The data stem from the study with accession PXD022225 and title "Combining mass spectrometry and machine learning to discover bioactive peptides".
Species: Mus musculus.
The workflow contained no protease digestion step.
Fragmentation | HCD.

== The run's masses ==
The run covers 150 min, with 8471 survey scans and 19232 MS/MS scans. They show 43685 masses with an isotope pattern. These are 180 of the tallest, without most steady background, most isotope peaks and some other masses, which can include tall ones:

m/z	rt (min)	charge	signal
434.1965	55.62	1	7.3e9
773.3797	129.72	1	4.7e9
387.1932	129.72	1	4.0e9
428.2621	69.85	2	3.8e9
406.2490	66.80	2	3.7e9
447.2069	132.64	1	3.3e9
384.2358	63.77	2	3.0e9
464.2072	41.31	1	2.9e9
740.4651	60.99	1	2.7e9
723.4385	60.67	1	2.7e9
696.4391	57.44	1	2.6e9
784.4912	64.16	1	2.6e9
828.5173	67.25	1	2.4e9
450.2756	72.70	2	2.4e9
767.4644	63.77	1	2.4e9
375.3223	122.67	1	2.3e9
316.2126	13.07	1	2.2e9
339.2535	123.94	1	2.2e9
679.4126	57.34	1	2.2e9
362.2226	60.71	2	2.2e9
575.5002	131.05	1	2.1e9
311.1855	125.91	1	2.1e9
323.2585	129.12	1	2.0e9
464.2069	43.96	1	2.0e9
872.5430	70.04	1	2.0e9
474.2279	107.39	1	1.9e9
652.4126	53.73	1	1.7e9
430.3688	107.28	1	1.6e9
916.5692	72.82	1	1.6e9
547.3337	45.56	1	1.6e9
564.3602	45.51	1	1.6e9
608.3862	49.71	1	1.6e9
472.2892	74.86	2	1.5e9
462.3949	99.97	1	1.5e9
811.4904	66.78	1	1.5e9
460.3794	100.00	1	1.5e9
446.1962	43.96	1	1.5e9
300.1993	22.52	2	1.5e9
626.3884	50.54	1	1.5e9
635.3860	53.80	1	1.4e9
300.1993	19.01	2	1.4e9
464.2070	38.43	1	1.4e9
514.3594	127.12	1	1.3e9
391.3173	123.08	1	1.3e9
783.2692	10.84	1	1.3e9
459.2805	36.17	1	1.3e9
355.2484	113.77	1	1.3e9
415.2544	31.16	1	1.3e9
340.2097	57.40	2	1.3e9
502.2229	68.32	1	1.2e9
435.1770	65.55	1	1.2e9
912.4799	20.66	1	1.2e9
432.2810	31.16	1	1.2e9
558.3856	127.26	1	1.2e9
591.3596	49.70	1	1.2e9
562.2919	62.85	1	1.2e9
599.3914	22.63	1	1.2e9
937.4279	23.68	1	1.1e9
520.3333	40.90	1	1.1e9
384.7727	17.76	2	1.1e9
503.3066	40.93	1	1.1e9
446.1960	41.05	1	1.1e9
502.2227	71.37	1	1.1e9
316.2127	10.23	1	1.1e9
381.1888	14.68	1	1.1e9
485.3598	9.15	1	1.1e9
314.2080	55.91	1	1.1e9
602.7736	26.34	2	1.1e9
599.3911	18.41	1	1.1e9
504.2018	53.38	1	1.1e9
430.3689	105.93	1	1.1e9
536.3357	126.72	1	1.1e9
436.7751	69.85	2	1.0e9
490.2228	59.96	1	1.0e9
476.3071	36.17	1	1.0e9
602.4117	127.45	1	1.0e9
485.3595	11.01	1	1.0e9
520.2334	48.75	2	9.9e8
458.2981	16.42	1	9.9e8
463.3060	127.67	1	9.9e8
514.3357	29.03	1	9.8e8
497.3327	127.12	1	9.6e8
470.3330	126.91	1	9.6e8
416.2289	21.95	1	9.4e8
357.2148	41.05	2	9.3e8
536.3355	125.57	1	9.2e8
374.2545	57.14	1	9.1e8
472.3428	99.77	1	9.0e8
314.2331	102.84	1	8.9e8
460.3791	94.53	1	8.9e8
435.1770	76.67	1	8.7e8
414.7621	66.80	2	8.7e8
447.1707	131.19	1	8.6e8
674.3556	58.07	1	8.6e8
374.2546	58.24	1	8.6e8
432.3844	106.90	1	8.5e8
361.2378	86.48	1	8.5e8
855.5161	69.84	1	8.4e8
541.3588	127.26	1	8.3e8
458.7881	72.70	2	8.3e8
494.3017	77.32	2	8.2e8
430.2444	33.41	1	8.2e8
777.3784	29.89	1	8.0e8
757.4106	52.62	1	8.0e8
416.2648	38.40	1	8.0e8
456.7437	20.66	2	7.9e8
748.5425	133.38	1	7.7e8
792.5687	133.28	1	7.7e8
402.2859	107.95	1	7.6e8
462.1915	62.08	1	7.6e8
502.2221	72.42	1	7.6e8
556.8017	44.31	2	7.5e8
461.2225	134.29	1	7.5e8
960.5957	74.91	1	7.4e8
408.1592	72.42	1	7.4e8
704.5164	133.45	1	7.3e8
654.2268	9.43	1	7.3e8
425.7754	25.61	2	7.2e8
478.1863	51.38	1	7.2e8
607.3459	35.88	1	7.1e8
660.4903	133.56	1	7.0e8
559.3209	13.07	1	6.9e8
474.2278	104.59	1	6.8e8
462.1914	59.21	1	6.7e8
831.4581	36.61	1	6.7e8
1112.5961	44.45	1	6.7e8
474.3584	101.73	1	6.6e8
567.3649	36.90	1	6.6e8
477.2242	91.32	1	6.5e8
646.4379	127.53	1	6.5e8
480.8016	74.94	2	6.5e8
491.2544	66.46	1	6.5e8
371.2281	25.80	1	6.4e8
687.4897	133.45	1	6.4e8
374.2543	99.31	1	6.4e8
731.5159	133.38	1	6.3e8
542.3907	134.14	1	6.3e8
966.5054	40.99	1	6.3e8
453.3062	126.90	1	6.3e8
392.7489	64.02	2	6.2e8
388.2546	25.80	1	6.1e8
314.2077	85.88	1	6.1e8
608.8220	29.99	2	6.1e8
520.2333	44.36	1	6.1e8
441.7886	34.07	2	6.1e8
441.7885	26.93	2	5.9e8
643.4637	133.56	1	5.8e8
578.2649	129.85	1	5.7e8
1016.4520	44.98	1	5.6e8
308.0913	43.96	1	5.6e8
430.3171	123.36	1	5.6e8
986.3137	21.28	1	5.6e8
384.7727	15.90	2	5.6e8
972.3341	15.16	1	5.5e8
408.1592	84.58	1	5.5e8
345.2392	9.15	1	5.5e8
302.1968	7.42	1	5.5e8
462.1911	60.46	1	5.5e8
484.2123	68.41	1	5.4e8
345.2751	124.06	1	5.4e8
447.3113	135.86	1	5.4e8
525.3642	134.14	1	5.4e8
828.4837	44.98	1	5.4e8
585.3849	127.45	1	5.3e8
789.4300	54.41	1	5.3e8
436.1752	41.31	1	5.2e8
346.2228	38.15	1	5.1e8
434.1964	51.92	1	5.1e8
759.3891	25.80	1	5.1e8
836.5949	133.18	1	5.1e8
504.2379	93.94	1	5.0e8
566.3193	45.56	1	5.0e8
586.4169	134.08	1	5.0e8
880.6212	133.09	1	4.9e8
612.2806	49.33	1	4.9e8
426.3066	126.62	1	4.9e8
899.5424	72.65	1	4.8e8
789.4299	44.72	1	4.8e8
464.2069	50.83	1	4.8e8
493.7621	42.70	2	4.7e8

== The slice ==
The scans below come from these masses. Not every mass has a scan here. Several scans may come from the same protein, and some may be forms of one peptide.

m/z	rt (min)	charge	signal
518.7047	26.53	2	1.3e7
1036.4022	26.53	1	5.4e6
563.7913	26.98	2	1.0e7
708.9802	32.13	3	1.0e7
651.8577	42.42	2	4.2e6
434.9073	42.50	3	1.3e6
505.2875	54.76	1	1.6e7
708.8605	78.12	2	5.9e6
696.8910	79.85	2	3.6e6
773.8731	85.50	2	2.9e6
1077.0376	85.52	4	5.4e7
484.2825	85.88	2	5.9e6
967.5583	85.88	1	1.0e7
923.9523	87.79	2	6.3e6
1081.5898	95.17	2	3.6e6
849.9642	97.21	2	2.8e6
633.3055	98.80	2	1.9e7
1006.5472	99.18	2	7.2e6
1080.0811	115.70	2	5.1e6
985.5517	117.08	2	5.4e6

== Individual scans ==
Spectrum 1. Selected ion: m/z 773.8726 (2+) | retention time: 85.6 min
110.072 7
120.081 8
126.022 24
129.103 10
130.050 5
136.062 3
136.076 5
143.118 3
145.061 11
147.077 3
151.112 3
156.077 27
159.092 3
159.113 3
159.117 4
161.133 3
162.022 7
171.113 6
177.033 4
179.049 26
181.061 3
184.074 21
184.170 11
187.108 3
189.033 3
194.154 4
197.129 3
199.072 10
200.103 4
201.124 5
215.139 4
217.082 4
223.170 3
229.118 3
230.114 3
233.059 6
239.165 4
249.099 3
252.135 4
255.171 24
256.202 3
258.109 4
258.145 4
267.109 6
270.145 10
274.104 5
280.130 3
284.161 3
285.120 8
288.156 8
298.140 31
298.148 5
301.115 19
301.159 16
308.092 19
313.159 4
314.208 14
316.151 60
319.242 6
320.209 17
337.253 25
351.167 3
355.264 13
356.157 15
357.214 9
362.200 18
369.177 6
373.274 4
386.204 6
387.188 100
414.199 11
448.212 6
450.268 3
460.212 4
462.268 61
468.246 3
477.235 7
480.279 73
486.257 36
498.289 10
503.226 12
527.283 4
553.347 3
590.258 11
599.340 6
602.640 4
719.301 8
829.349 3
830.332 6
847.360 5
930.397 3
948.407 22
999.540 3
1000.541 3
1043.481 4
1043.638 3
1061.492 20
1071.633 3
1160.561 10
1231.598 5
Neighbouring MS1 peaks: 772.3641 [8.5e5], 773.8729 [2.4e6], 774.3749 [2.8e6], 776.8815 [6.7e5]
Assignment: (ac)-SSVAVLTQESFAEH
ID confidence: almost certain
Assignments: 110.072 Imm-H | 120.081 Imm-F | 130.050 b1 | 143.118 internal VA-CO | 156.077 y1 | 159.113 internal SV-CO | 171.113 internal VA | 187.108 internal SV | 197.129 internal LT-H2O | 199.072 b2-H2O | 215.139 internal LT | 217.082 b2 | 230.114 internal TQ | 258.109 internal QE | 258.145 internal SVA | 267.109 y2-H2O | 285.120 y2 | 288.156 a3 | 298.140 b3-H2O | 314.208 internal VLT | 316.151 b3 | 356.157 y3 | 357.214 internal SVAV | 369.177 b4-H2O | 387.188 b4 | 468.246 b5-H2O | 486.257 b5 | 503.226 y4 | 590.258 y5 | 599.340 b6 | 719.301 y6 | 829.349 y7-H2O | 830.332 y7-NH3 | 847.360 y7 | 930.397 y8-H2O | 948.407 y8 | 1043.481 y9-H2O | 1061.492 y9 | 1160.561 y10 | 1231.598 y11

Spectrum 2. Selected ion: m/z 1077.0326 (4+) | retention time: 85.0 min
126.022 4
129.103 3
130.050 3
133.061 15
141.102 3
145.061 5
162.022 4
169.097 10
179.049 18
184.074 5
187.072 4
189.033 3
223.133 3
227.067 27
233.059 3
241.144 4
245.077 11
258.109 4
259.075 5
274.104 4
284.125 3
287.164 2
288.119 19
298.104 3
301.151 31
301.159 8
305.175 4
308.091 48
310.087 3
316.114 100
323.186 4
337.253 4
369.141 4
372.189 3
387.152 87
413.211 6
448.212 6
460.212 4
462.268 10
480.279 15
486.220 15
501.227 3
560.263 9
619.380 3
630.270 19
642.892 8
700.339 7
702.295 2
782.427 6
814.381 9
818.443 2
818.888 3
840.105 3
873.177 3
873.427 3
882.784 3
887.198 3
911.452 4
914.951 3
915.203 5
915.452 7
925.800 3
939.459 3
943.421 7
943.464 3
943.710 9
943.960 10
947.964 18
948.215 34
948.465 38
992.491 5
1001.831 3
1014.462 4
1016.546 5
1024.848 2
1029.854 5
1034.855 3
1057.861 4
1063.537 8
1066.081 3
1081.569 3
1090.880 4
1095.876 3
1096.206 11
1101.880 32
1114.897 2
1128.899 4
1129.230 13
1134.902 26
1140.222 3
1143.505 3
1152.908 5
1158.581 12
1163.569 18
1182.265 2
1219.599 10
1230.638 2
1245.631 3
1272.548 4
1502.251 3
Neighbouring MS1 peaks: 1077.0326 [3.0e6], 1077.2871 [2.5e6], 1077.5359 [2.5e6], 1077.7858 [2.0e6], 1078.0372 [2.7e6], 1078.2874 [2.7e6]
Assignment: no confident match

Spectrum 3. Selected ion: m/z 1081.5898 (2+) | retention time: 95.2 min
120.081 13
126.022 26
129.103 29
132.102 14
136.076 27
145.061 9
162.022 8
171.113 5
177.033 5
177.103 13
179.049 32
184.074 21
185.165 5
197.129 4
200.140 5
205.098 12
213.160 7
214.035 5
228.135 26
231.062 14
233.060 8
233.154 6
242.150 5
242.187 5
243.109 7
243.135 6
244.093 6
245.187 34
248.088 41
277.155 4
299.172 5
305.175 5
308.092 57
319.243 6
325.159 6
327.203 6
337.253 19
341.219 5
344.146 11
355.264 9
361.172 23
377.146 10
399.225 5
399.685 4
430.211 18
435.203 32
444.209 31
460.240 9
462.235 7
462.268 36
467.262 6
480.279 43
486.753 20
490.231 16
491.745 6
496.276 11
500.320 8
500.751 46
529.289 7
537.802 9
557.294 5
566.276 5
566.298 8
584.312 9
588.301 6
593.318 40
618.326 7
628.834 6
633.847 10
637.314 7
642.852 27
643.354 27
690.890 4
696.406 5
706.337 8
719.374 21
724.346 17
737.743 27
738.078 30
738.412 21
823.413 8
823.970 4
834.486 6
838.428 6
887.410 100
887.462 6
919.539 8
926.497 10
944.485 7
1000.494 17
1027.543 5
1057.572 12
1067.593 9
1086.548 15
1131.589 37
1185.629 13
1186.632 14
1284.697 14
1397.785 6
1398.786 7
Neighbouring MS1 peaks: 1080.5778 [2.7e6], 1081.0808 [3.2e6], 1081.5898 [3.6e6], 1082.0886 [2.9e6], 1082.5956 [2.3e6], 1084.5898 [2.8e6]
Assignment: unidentified

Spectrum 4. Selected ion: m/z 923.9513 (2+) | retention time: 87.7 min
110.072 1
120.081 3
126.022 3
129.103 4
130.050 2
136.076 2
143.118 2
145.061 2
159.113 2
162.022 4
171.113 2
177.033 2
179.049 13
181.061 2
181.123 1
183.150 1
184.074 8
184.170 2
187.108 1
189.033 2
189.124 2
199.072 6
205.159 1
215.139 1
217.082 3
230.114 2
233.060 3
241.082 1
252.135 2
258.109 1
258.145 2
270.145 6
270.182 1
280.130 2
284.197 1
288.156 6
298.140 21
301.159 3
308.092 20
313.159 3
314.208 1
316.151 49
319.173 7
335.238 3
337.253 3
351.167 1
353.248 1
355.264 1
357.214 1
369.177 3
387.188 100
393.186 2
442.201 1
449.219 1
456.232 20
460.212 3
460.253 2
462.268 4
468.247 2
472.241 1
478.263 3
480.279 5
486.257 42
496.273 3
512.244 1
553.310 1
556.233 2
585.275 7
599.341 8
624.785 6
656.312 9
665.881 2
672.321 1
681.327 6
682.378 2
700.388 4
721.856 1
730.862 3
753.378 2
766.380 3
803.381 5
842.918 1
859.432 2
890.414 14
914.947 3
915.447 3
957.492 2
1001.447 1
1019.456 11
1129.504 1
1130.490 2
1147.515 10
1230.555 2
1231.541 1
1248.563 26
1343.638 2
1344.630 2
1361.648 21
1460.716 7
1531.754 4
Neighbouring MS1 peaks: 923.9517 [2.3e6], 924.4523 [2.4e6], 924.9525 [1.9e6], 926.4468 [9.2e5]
Relative to scan 1, the neutral mass is about 300.16 Da heavier. The peaks in common include scan 1's b1, b2, b3, b4, b5 and b6. Moved by the same mass: that scan's y1 to 456.232 (y4 here), y2 to 585.275 (y5 here), y3 to 656.312 (y6 here), y4 to 803.381 (y7 here), y5 to 890.414 (y8 here).
Assignment: (ac)-SSVAVLTQESFAEHRSG
ID confidence: almost certain
Assignments: 110.072 Imm-H | 120.081 Imm-F | 130.050 b1 | 143.118 internal VA-CO | 145.061 y2-H2O | 159.113 internal SV-CO | 171.113 internal VA | 187.108 internal SV | 199.072 b2-H2O | 215.139 internal LT | 217.082 b2 | 230.114 internal TQ | 258.109 internal QE | 258.145 internal SVA | 270.182 internal VAV | 284.197 internal AVL | 288.156 a3 | 298.140 b3-H2O | 314.208 internal VLT | 316.151 b3 | 319.173 y3 | 357.214 internal SVAV | 369.177 b4-H2O | 387.188 b4 | 456.232 y4 | 468.247 b5-H2O | 472.241 internal LTQE | 486.257 b5 | 585.275 y5 | 599.341 b6 | 624.785 y11²⁺ | 656.312 y6 | 672.321 y12-H2O²⁺ | 681.327 y12²⁺ | 682.378 b7-H2O | 700.388 b7 | 721.856 y13-H2O²⁺ | 730.862 y13²⁺ | 766.380 y14²⁺ | 803.381 y7 | 842.918 b15²⁺ | 859.432 y16²⁺ | 890.414 y8 | 914.947 p-H2O²⁺ | 915.447 p-NH3²⁺ | 957.492 b9 | 1001.447 y9-H2O | 1019.456 y9 | 1129.504 y10-H2O | 1130.490 y10-NH3 | 1147.515 y10 | 1230.555 y11-H2O | 1231.541 y11-NH3 | 1248.563 y11 | 1343.638 y12-H2O | 1344.630 y12-NH3 | 1361.648 y12 | 1460.716 y13 | 1531.754 y14

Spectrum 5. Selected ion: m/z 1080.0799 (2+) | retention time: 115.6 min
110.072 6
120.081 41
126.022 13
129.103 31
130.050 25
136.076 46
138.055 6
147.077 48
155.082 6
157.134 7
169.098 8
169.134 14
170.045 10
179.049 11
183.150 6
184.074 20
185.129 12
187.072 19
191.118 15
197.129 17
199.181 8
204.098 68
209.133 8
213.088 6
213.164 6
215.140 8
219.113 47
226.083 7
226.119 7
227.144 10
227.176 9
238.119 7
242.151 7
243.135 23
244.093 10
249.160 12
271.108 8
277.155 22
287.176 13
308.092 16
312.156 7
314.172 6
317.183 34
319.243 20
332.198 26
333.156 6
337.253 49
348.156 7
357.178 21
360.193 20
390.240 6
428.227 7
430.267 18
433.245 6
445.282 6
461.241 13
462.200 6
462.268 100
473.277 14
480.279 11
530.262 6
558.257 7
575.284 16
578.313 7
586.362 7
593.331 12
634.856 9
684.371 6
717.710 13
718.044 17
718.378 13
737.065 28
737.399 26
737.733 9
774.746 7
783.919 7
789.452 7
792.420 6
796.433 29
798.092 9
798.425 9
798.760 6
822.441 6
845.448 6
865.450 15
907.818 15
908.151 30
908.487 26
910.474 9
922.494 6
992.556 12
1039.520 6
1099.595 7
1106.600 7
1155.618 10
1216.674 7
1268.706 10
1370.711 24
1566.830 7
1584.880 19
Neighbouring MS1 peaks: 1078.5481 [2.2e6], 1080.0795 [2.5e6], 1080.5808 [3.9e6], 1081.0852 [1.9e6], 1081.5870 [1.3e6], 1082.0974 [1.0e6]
Assignment: FALENPGTIRVGDPVYLLGQ
ID confidence: almost certain
Assignments: 120.081 Imm-F | 130.050 y1-NH3 | 136.076 Imm-Y | 147.077 y1 | 187.072 y2-NH3 | 191.118 a2 | 204.098 y2 | 219.113 b2 | 312.156 internal DPV | 314.172 internal ALE | 317.183 y3 | 332.198 b3 | 357.178 internal LEN | 360.193 internal PVY | 390.240 internal YLL | 428.227 internal RVGD | 430.267 y4 | 433.245 a4 | 461.241 b4 | 473.277 internal PVYL | 558.257 b5-NH3 | 575.284 b5 | 586.362 internal PVYLL | 593.331 y5 | 783.919 b15²⁺ | 789.452 y7 | 865.450 b16²⁺ | 1099.595 b10 | 1216.674 y11 | 1370.711 b13 | 1566.830 b15 | 1584.880 y15

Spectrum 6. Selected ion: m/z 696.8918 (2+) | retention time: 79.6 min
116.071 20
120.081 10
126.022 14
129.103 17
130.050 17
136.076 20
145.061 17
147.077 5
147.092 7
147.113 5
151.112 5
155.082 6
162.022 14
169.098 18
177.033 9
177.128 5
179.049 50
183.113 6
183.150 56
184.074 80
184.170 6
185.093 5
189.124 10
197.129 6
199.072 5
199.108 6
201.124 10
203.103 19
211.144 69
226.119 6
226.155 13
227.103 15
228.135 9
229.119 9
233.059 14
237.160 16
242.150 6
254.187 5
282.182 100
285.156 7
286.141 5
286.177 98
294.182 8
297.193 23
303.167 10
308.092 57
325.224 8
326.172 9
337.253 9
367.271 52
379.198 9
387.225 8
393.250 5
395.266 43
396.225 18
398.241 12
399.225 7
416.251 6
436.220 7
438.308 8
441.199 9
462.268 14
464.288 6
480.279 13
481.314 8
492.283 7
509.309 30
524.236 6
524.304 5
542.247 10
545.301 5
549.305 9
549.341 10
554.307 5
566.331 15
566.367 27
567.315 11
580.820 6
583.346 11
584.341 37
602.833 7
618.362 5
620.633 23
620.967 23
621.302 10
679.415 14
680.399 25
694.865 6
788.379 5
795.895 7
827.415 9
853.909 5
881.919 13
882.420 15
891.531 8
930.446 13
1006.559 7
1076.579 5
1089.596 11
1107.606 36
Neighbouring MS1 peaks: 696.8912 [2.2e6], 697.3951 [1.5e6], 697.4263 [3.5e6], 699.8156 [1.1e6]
Assignment: PKVIQPEVDTPLG
ID confidence: almost certain
Assignments: 189.124 y2 | 226.155 b2 | 286.177 y3 | 325.224 b3 | 387.225 y4 | 438.308 b4 | 545.301 b10-H2O²⁺ | 549.341 b5-NH3 | 554.307 b10²⁺ | 566.367 b5 | 602.833 b11²⁺ | 827.415 y8 | 891.531 b8 | 1006.559 b9 | 1089.596 b10-H2O | 1107.606 b10

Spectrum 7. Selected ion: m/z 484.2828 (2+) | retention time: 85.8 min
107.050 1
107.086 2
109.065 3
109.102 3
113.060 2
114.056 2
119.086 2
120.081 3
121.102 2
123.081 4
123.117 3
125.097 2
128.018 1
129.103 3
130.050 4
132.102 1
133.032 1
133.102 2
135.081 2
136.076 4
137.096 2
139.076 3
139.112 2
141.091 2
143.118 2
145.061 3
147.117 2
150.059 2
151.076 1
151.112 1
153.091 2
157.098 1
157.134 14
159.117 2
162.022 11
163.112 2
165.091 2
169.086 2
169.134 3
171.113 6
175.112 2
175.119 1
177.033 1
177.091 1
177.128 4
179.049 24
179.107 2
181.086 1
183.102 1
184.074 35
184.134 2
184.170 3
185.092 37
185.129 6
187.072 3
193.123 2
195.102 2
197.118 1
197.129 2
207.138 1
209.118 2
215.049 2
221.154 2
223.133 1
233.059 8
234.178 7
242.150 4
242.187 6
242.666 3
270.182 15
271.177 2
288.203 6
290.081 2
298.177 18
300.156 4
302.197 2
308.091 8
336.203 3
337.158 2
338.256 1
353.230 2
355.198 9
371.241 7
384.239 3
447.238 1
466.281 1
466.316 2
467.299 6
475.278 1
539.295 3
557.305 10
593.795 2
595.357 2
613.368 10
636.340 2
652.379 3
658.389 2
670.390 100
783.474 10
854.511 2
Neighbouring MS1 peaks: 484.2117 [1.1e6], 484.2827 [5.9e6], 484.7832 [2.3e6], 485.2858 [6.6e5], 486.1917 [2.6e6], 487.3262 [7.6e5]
Assignment: (ac)-AALGEPVRL
ID confidence: almost certain
Assignments: 114.056 b1 | 132.102 y1 | 143.118 internal LG-CO | 157.098 a2 | 157.134 internal AL-CO | 169.134 internal PV-CO | 171.113 internal LG | 185.092 b2 | 185.129 internal AL | 187.072 internal GE | 197.129 internal PV | 242.150 internal ALG | 242.666 y4²⁺ | 270.182 a3 | 271.177 y2-NH3 | 288.203 y2 | 298.177 b3 | 300.156 internal LGE | 353.230 internal PVR | 355.198 b4 | 466.316 y4-H2O | 467.299 y4-NH3 | 475.278 p-H2O²⁺ | 595.357 y5-H2O | 613.368 y5 | 652.379 y6-H2O | 670.390 y6 | 783.474 y7 | 854.511 y8

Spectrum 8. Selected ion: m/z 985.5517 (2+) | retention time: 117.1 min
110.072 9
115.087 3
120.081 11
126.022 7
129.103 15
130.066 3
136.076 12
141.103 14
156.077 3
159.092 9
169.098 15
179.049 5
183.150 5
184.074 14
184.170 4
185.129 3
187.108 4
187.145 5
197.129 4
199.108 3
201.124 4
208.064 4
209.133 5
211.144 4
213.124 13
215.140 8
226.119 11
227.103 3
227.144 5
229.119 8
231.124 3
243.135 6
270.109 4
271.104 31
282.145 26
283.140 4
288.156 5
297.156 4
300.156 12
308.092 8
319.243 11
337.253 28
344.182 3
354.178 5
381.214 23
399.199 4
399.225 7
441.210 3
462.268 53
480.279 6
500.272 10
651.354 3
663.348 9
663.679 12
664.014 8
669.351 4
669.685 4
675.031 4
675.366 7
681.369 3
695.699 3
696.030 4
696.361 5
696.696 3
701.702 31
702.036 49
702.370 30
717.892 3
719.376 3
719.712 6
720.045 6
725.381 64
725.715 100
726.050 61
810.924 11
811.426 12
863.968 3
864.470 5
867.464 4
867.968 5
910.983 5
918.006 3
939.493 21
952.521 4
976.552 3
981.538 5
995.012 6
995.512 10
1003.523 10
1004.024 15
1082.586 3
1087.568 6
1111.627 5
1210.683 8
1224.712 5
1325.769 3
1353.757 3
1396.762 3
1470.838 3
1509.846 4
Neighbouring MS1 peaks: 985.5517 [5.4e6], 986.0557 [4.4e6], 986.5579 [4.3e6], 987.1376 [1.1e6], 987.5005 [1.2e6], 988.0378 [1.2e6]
Assignment: (ac)-AVSVTPIRDTKWLTLEV
ID confidence: highly likely
Assignments: 159.092 Imm-W | 185.129 a2 | 213.124 b2 | 229.119 y2-H2O | 282.145 b3-H2O | 300.156 b3 | 381.214 b4-H2O | 399.225 b4 | 500.272 b5 | 918.006 b16-H2O²⁺ | 976.552 p-H2O²⁺ | 981.538 b9 | 1082.586 b10 | 1087.568 y9-NH3 | 1210.683 b11 | 1396.762 b12 | 1470.838 y12 | 1509.846 b13

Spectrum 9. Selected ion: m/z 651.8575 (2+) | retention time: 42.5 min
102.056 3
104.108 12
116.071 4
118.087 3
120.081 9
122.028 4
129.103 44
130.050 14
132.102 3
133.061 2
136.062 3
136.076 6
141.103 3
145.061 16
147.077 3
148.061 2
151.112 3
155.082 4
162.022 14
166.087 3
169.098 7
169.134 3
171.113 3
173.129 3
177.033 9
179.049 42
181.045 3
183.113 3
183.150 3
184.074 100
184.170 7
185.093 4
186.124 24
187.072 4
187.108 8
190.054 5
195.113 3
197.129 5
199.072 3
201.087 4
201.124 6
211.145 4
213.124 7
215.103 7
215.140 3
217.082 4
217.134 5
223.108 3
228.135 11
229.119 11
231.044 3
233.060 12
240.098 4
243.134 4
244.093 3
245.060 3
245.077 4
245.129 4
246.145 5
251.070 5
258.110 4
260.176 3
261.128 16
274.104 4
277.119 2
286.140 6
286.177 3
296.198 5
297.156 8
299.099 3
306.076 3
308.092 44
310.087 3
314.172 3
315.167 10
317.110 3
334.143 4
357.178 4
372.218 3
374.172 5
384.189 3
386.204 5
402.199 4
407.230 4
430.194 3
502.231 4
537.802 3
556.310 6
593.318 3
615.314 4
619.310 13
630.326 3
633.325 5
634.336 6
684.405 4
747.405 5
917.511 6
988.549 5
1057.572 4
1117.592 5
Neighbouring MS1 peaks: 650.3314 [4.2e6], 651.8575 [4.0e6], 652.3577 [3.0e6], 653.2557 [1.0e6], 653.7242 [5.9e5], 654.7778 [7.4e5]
Assignment: GKEAGLKPFEQV
ID confidence: almost certain
Assignments: 102.056 Imm-E | 118.087 y1 | 120.081 Imm-F | 169.098 b2-NH3 | 186.124 b2 | 228.135 y2-H2O | 229.119 y2-NH3 | 246.145 y2 | 297.156 b3-H2O | 315.167 b3 | 357.178 y3-H2O | 386.204 b4 | 556.310 b6 | 593.318 b11²⁺ | 619.310 y5 | 684.405 b7 | 747.405 y6 | 917.511 y8 | 988.549 y9 | 1057.572 b10 | 1117.592 y10

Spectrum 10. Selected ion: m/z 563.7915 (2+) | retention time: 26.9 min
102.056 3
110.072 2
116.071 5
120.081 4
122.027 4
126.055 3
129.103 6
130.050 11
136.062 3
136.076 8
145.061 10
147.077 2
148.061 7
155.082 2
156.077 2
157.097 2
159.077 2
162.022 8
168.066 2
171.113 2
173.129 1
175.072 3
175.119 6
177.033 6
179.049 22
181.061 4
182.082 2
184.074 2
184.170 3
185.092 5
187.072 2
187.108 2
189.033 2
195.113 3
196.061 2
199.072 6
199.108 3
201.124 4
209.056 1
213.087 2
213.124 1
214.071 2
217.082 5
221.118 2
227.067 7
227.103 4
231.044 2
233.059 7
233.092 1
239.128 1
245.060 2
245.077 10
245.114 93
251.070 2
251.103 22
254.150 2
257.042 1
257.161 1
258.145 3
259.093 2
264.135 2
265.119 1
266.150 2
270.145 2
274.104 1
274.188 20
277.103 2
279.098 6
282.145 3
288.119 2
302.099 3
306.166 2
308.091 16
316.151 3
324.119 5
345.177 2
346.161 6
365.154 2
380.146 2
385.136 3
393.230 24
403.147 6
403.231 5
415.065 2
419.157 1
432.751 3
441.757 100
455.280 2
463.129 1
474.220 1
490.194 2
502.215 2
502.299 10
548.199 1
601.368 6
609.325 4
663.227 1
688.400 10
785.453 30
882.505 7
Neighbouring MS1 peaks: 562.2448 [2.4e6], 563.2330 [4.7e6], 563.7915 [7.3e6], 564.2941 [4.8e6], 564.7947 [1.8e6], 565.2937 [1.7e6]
Assignment: EDPPSVVEVR
ID confidence: almost certain
Assignments: 102.056 a1 | 175.119 y1 | 217.082 a2 | 227.067 b2-H2O | 245.077 b2 | 257.161 y2-NH3 | 264.135 internal PPS-H2O | 274.188 y2 | 282.145 internal PPS | 324.119 b3-H2O | 393.230 y7²⁺ | 403.231 y3 | 432.751 y8-H2O²⁺ | 441.757 y8²⁺ | 502.299 y4 | 601.368 y5 | 609.325 internal PPSVVE | 688.400 y6 | 785.453 y7 | 882.505 y8

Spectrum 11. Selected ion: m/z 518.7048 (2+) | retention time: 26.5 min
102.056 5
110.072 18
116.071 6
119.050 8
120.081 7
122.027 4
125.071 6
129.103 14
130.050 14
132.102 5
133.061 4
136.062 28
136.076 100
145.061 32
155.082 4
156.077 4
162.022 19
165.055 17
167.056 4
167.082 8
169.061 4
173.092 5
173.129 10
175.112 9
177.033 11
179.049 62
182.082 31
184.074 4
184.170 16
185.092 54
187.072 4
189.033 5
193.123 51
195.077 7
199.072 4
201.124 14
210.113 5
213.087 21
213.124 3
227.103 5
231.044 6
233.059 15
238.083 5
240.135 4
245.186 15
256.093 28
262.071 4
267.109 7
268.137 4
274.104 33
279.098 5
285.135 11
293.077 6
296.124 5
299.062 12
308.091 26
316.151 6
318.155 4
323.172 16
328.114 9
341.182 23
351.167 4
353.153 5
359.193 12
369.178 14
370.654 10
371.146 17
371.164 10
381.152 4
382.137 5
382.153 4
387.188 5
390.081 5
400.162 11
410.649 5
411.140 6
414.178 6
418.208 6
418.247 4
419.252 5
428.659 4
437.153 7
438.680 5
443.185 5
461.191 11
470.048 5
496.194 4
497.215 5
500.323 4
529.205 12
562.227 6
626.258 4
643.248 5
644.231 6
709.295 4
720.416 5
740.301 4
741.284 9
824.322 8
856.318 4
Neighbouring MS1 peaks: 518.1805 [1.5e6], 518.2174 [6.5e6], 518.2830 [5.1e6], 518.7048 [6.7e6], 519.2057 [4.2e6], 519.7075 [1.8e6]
Assignment: DPDFHENY
ID confidence: almost certain
Assignments: 102.056 Imm-E | 110.072 Imm-H | 120.081 Imm-F | 136.076 Imm-Y | 182.082 y1 | 185.092 a2 | 195.077 b2-H2O | 213.087 b2 | 279.098 y2-NH3 | 296.124 y2 | 328.114 b3 | 371.146 b6²⁺ | 381.152 internal HEN | 400.162 internal DFH | 414.178 internal FHE | 461.191 y7²⁺ | 497.215 internal PDFH | 529.205 internal DFHE | 562.227 y4 | 626.258 internal PDFHE | 709.295 y5 | 740.301 internal PDFHEN | 741.284 b6 | 824.322 y6

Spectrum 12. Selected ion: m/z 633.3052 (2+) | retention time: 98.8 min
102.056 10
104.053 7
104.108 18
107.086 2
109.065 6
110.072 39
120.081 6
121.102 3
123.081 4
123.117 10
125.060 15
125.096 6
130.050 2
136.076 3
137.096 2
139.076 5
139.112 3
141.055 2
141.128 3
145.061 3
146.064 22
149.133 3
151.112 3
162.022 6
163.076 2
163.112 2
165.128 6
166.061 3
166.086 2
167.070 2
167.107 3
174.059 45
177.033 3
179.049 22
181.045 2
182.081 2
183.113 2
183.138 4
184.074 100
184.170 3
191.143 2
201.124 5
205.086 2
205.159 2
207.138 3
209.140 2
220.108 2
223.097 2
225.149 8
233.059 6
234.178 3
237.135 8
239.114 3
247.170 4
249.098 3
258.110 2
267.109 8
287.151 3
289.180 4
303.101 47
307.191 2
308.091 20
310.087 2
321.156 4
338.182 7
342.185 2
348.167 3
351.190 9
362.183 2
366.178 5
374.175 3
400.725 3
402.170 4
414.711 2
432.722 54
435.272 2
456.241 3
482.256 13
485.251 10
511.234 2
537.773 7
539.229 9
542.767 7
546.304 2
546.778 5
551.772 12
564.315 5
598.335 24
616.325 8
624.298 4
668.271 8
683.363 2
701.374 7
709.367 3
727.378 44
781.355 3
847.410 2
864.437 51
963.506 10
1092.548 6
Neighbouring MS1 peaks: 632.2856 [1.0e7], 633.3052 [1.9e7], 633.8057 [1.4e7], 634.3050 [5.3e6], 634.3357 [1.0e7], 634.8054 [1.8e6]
Assignment: (ac)-MEVHELFRY
ID confidence: almost certain
Assignments: 102.056 Imm-E | 104.053 Imm-M | 110.072 Imm-H | 120.081 Imm-F | 136.076 Imm-Y | 146.064 a1 | 174.059 b1 | 182.081 y1 | 209.140 internal VH-CO | 237.135 internal VH | 239.114 internal HE-CO | 249.098 internal HE-H2O | 267.109 internal HE | 303.101 b2 | 321.156 y2-NH3 | 338.182 y2 | 348.167 internal EVH-H2O | 366.178 internal EVH | 374.175 a3 | 402.170 b3 | 432.722 y6²⁺ | 482.256 y7²⁺ | 485.251 y3 | 511.234 a4 | 537.773 y8-H2O²⁺ | 539.229 b4 | 542.767 b8²⁺ | 546.304 internal ELFR | 546.778 y8²⁺ | 598.335 y4 | 624.298 p-H2O²⁺ | 668.271 b5 | 709.367 y5-H2O | 727.378 y5 | 781.355 b6 | 847.410 y6-NH3 | 864.437 y6 | 963.506 y7 | 1092.548 y8

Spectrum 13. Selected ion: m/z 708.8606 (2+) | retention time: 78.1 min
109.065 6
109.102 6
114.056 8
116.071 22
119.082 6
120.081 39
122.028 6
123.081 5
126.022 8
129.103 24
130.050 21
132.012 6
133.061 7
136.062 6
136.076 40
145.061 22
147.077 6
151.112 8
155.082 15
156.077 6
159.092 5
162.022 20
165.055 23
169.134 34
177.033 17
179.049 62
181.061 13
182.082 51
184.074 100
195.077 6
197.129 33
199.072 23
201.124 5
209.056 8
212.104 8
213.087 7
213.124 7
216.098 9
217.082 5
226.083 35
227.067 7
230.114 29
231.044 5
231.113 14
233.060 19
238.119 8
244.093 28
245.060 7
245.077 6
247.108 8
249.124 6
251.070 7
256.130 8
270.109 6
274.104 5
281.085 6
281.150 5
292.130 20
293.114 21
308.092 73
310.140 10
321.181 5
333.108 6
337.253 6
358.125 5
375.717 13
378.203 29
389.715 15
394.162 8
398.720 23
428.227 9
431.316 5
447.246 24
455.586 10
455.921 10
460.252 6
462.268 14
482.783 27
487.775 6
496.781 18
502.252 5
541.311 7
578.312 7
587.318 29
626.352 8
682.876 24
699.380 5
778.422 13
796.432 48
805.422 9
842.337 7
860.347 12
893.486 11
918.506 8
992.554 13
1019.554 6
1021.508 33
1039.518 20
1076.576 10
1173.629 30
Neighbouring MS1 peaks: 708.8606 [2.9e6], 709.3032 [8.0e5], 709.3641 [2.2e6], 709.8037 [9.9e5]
Assignment: ENPGTIRVGDPVY
ID confidence: almost certain
Assignments: 136.076 Imm-Y | 182.082 y1 | 216.098 a2 | 226.083 b2-H2O | 227.067 b2-NH3 | 238.119 internal PGT-H2O | 244.093 b2 | 256.130 internal PGT | 270.109 internal GDP | 281.150 y2 | 378.203 y3 | 428.227 internal RVGD | 578.312 y11-H2O²⁺ | 587.318 y11²⁺ | 805.422 y7 | 918.506 y8 | 1019.554 y9 | 1021.508 b10-H2O | 1039.518 b10 | 1076.576 y10 | 1173.629 y11

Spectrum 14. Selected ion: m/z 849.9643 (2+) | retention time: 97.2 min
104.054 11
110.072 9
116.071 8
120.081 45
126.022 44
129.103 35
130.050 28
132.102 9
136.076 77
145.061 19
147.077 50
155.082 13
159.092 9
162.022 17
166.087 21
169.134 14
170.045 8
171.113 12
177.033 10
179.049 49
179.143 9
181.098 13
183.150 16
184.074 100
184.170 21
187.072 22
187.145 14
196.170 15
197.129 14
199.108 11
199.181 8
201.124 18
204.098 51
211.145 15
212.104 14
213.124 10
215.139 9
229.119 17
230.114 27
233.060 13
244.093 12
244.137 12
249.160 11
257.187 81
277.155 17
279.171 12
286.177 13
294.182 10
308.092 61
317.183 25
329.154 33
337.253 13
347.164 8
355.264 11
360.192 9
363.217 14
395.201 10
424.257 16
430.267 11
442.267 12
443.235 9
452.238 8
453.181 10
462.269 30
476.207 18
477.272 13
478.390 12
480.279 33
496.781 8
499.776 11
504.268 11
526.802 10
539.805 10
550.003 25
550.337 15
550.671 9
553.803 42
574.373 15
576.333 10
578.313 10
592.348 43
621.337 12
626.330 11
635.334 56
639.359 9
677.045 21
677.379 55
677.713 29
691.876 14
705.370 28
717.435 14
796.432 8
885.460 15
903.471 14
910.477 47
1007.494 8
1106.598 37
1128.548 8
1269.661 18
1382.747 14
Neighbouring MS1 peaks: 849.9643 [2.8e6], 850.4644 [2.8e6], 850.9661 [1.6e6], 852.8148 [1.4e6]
Relative to scan 5, this peptide measures about 460.23 Da lighter. The peaks in common include scan 5's y1, y2, y3 and y4. Moved by the same mass, divided by the ion's charge: that scan's b10 to 639.359 (b6 here), b13 to 910.477 (b9 here), b15 to 1106.598 (b11 here), b15²⁺ to 553.803 (b11²⁺ here), b16²⁺ to 635.334 (b12²⁺ here).
Assignment: NPGTIRVGDPVYLLGQ
ID confidence: almost certain
Assignments: 130.050 y1-NH3 | 136.076 Imm-Y | 147.077 y1 | 187.072 y2-NH3 | 204.098 y2 | 212.104 b2 | 317.183 y3 | 360.192 internal PVY | 430.267 y4 | 504.268 b10²⁺ | 553.803 b11²⁺ | 626.330 b12-H2O²⁺ | 635.334 b12²⁺ | 639.359 b6 | 691.876 b13²⁺ | 910.477 b9 | 1106.598 b11 | 1269.661 b12 | 1382.747 b13

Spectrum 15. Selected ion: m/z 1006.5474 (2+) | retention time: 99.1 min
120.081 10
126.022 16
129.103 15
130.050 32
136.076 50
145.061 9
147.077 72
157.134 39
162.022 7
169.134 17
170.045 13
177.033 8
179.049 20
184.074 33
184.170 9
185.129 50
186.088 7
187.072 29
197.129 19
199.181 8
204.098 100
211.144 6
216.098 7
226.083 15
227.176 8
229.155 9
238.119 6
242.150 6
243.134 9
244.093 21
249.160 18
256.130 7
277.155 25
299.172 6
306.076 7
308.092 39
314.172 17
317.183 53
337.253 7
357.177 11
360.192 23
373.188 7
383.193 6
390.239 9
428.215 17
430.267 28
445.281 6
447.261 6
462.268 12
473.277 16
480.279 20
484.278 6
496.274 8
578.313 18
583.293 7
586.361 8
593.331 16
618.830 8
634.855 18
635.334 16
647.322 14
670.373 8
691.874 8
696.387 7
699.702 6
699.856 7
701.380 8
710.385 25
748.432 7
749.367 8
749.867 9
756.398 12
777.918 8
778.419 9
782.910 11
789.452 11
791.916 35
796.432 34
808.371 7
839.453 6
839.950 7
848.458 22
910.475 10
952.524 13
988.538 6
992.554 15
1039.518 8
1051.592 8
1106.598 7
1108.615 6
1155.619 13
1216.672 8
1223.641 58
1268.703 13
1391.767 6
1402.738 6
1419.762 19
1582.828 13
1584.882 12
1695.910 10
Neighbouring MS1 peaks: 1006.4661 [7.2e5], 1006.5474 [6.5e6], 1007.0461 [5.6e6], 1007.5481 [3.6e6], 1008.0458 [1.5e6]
Against scan 5, the neutral mass is about 147.06 Da lighter. Shared peaks include scan 5's y1, y2, y3, y4, y5, y7, y11 and y15. Moved by the same mass: that scan's b3 to 185.129 (b2 here), b4 to 314.172 (b3 here), b5 to 428.215 (b4 here), b10 to 952.524 (b9 here), b13 to 1223.641 (b12 here).
Assignment: ALENPGTIRVGDPVYLLGQ
ID confidence: almost certain
Assignments: 130.050 y1-NH3 | 136.076 Imm-Y | 147.077 y1 | 157.134 a2 | 169.134 internal PV-CO | 185.129 b2 | 186.088 y2-H2O | 187.072 y2-NH3 | 197.129 internal PV | 199.181 internal LL-CO | 204.098 y2 | 216.098 internal EN-CO | 226.083 internal EN-H2O | 227.176 internal LL | 238.119 internal PGT-H2O | 243.134 internal LE | 244.093 internal EN | 249.160 internal YL-CO | 256.130 internal PGT | 277.155 internal YL | 299.172 y3-H2O | 314.172 b3 | 317.183 y3 | 357.177 internal LEN | 360.192 internal PVY | 390.239 internal YLL | 428.215 b4 | 430.267 y4 | 447.261 internal YLLG | 473.277 internal PVYL | 586.361 internal PVYLL | 593.331 y5 | 701.380 b14-H2O²⁺ | 710.385 b14²⁺ | 782.910 b15-H2O²⁺ | 789.452 y7 | 791.916 b15²⁺ | 839.453 b16-H2O²⁺ | 839.950 b16-NH3²⁺ | 848.458 b16²⁺ | 952.524 b9 | 1051.592 b10 | 1108.615 b11 | 1216.672 y11 | 1223.641 b12 | 1391.767 a14 | 1402.738 b14-NH3 | 1419.762 b14 | 1582.828 b15 | 1584.882 y15 | 1695.910 b16

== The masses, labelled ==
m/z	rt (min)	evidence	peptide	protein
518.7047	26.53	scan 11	DPDFHENY	Dpp7
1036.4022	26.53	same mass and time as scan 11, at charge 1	DPDFHENY	Dpp7
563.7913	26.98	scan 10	EDPPSVVEVR	Dpp7
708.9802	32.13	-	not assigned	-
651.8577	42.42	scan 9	GKEAGLKPFEQV	Acsl1
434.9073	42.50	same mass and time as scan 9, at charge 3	GKEAGLKPFEQV	Acsl1
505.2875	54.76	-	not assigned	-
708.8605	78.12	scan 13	ENPGTIRVGDPVY	Mtarc1
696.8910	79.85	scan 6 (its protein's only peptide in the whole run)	PKVIQPEVDTPLG	Ces3b (rests on one peptide)
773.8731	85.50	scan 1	(ac)-SSVAVLTQESFAEH	Hdlbp
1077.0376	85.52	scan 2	not assigned	-
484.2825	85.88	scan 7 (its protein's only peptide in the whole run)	(ac)-AALGEPVRL	Lin7c (rests on one peptide)
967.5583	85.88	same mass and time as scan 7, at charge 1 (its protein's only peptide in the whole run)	(ac)-AALGEPVRL	Lin7c (rests on one peptide)
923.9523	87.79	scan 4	(ac)-SSVAVLTQESFAEHRSG	Hdlbp
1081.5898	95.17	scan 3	not assigned	-
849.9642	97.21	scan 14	NPGTIRVGDPVYLLGQ	Mtarc1
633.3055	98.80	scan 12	(ac)-MEVHELFRY	Acsl1
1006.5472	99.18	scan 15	ALENPGTIRVGDPVYLLGQ	Mtarc1
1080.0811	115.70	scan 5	FALENPGTIRVGDPVYLLGQ	Mtarc1
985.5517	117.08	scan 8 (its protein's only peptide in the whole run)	(ac)-AVSVTPIRDTKWLTLEV	Mbnl1 (rests on one peptide)

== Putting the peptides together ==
- Scans 1 and 4: 2 peptides of Vigilin (Hdlbp, Q8VDJ3). These scans cover residues 2-18 of its 1268 residues.
- Scans 5, 13, 14 and 15: 4 peptides of Mitochondrial amidoxime-reducing component 1 (Mtarc1, Q9CW42). These scans cover residues 321-340 of its 340 residues.
- Scans 9 and 12: 2 peptides of Long-chain-fatty-acid--CoA ligase 1 (Acsl1, P41216). These scans cover residues 1-9 and 643-654 of its 699 residues.
- Scans 10 and 11: 2 peptides of Dipeptidyl peptidase 2 (Dpp7, Q9ET22). These scans cover residues 38-45 and 463-472 of its 506 residues.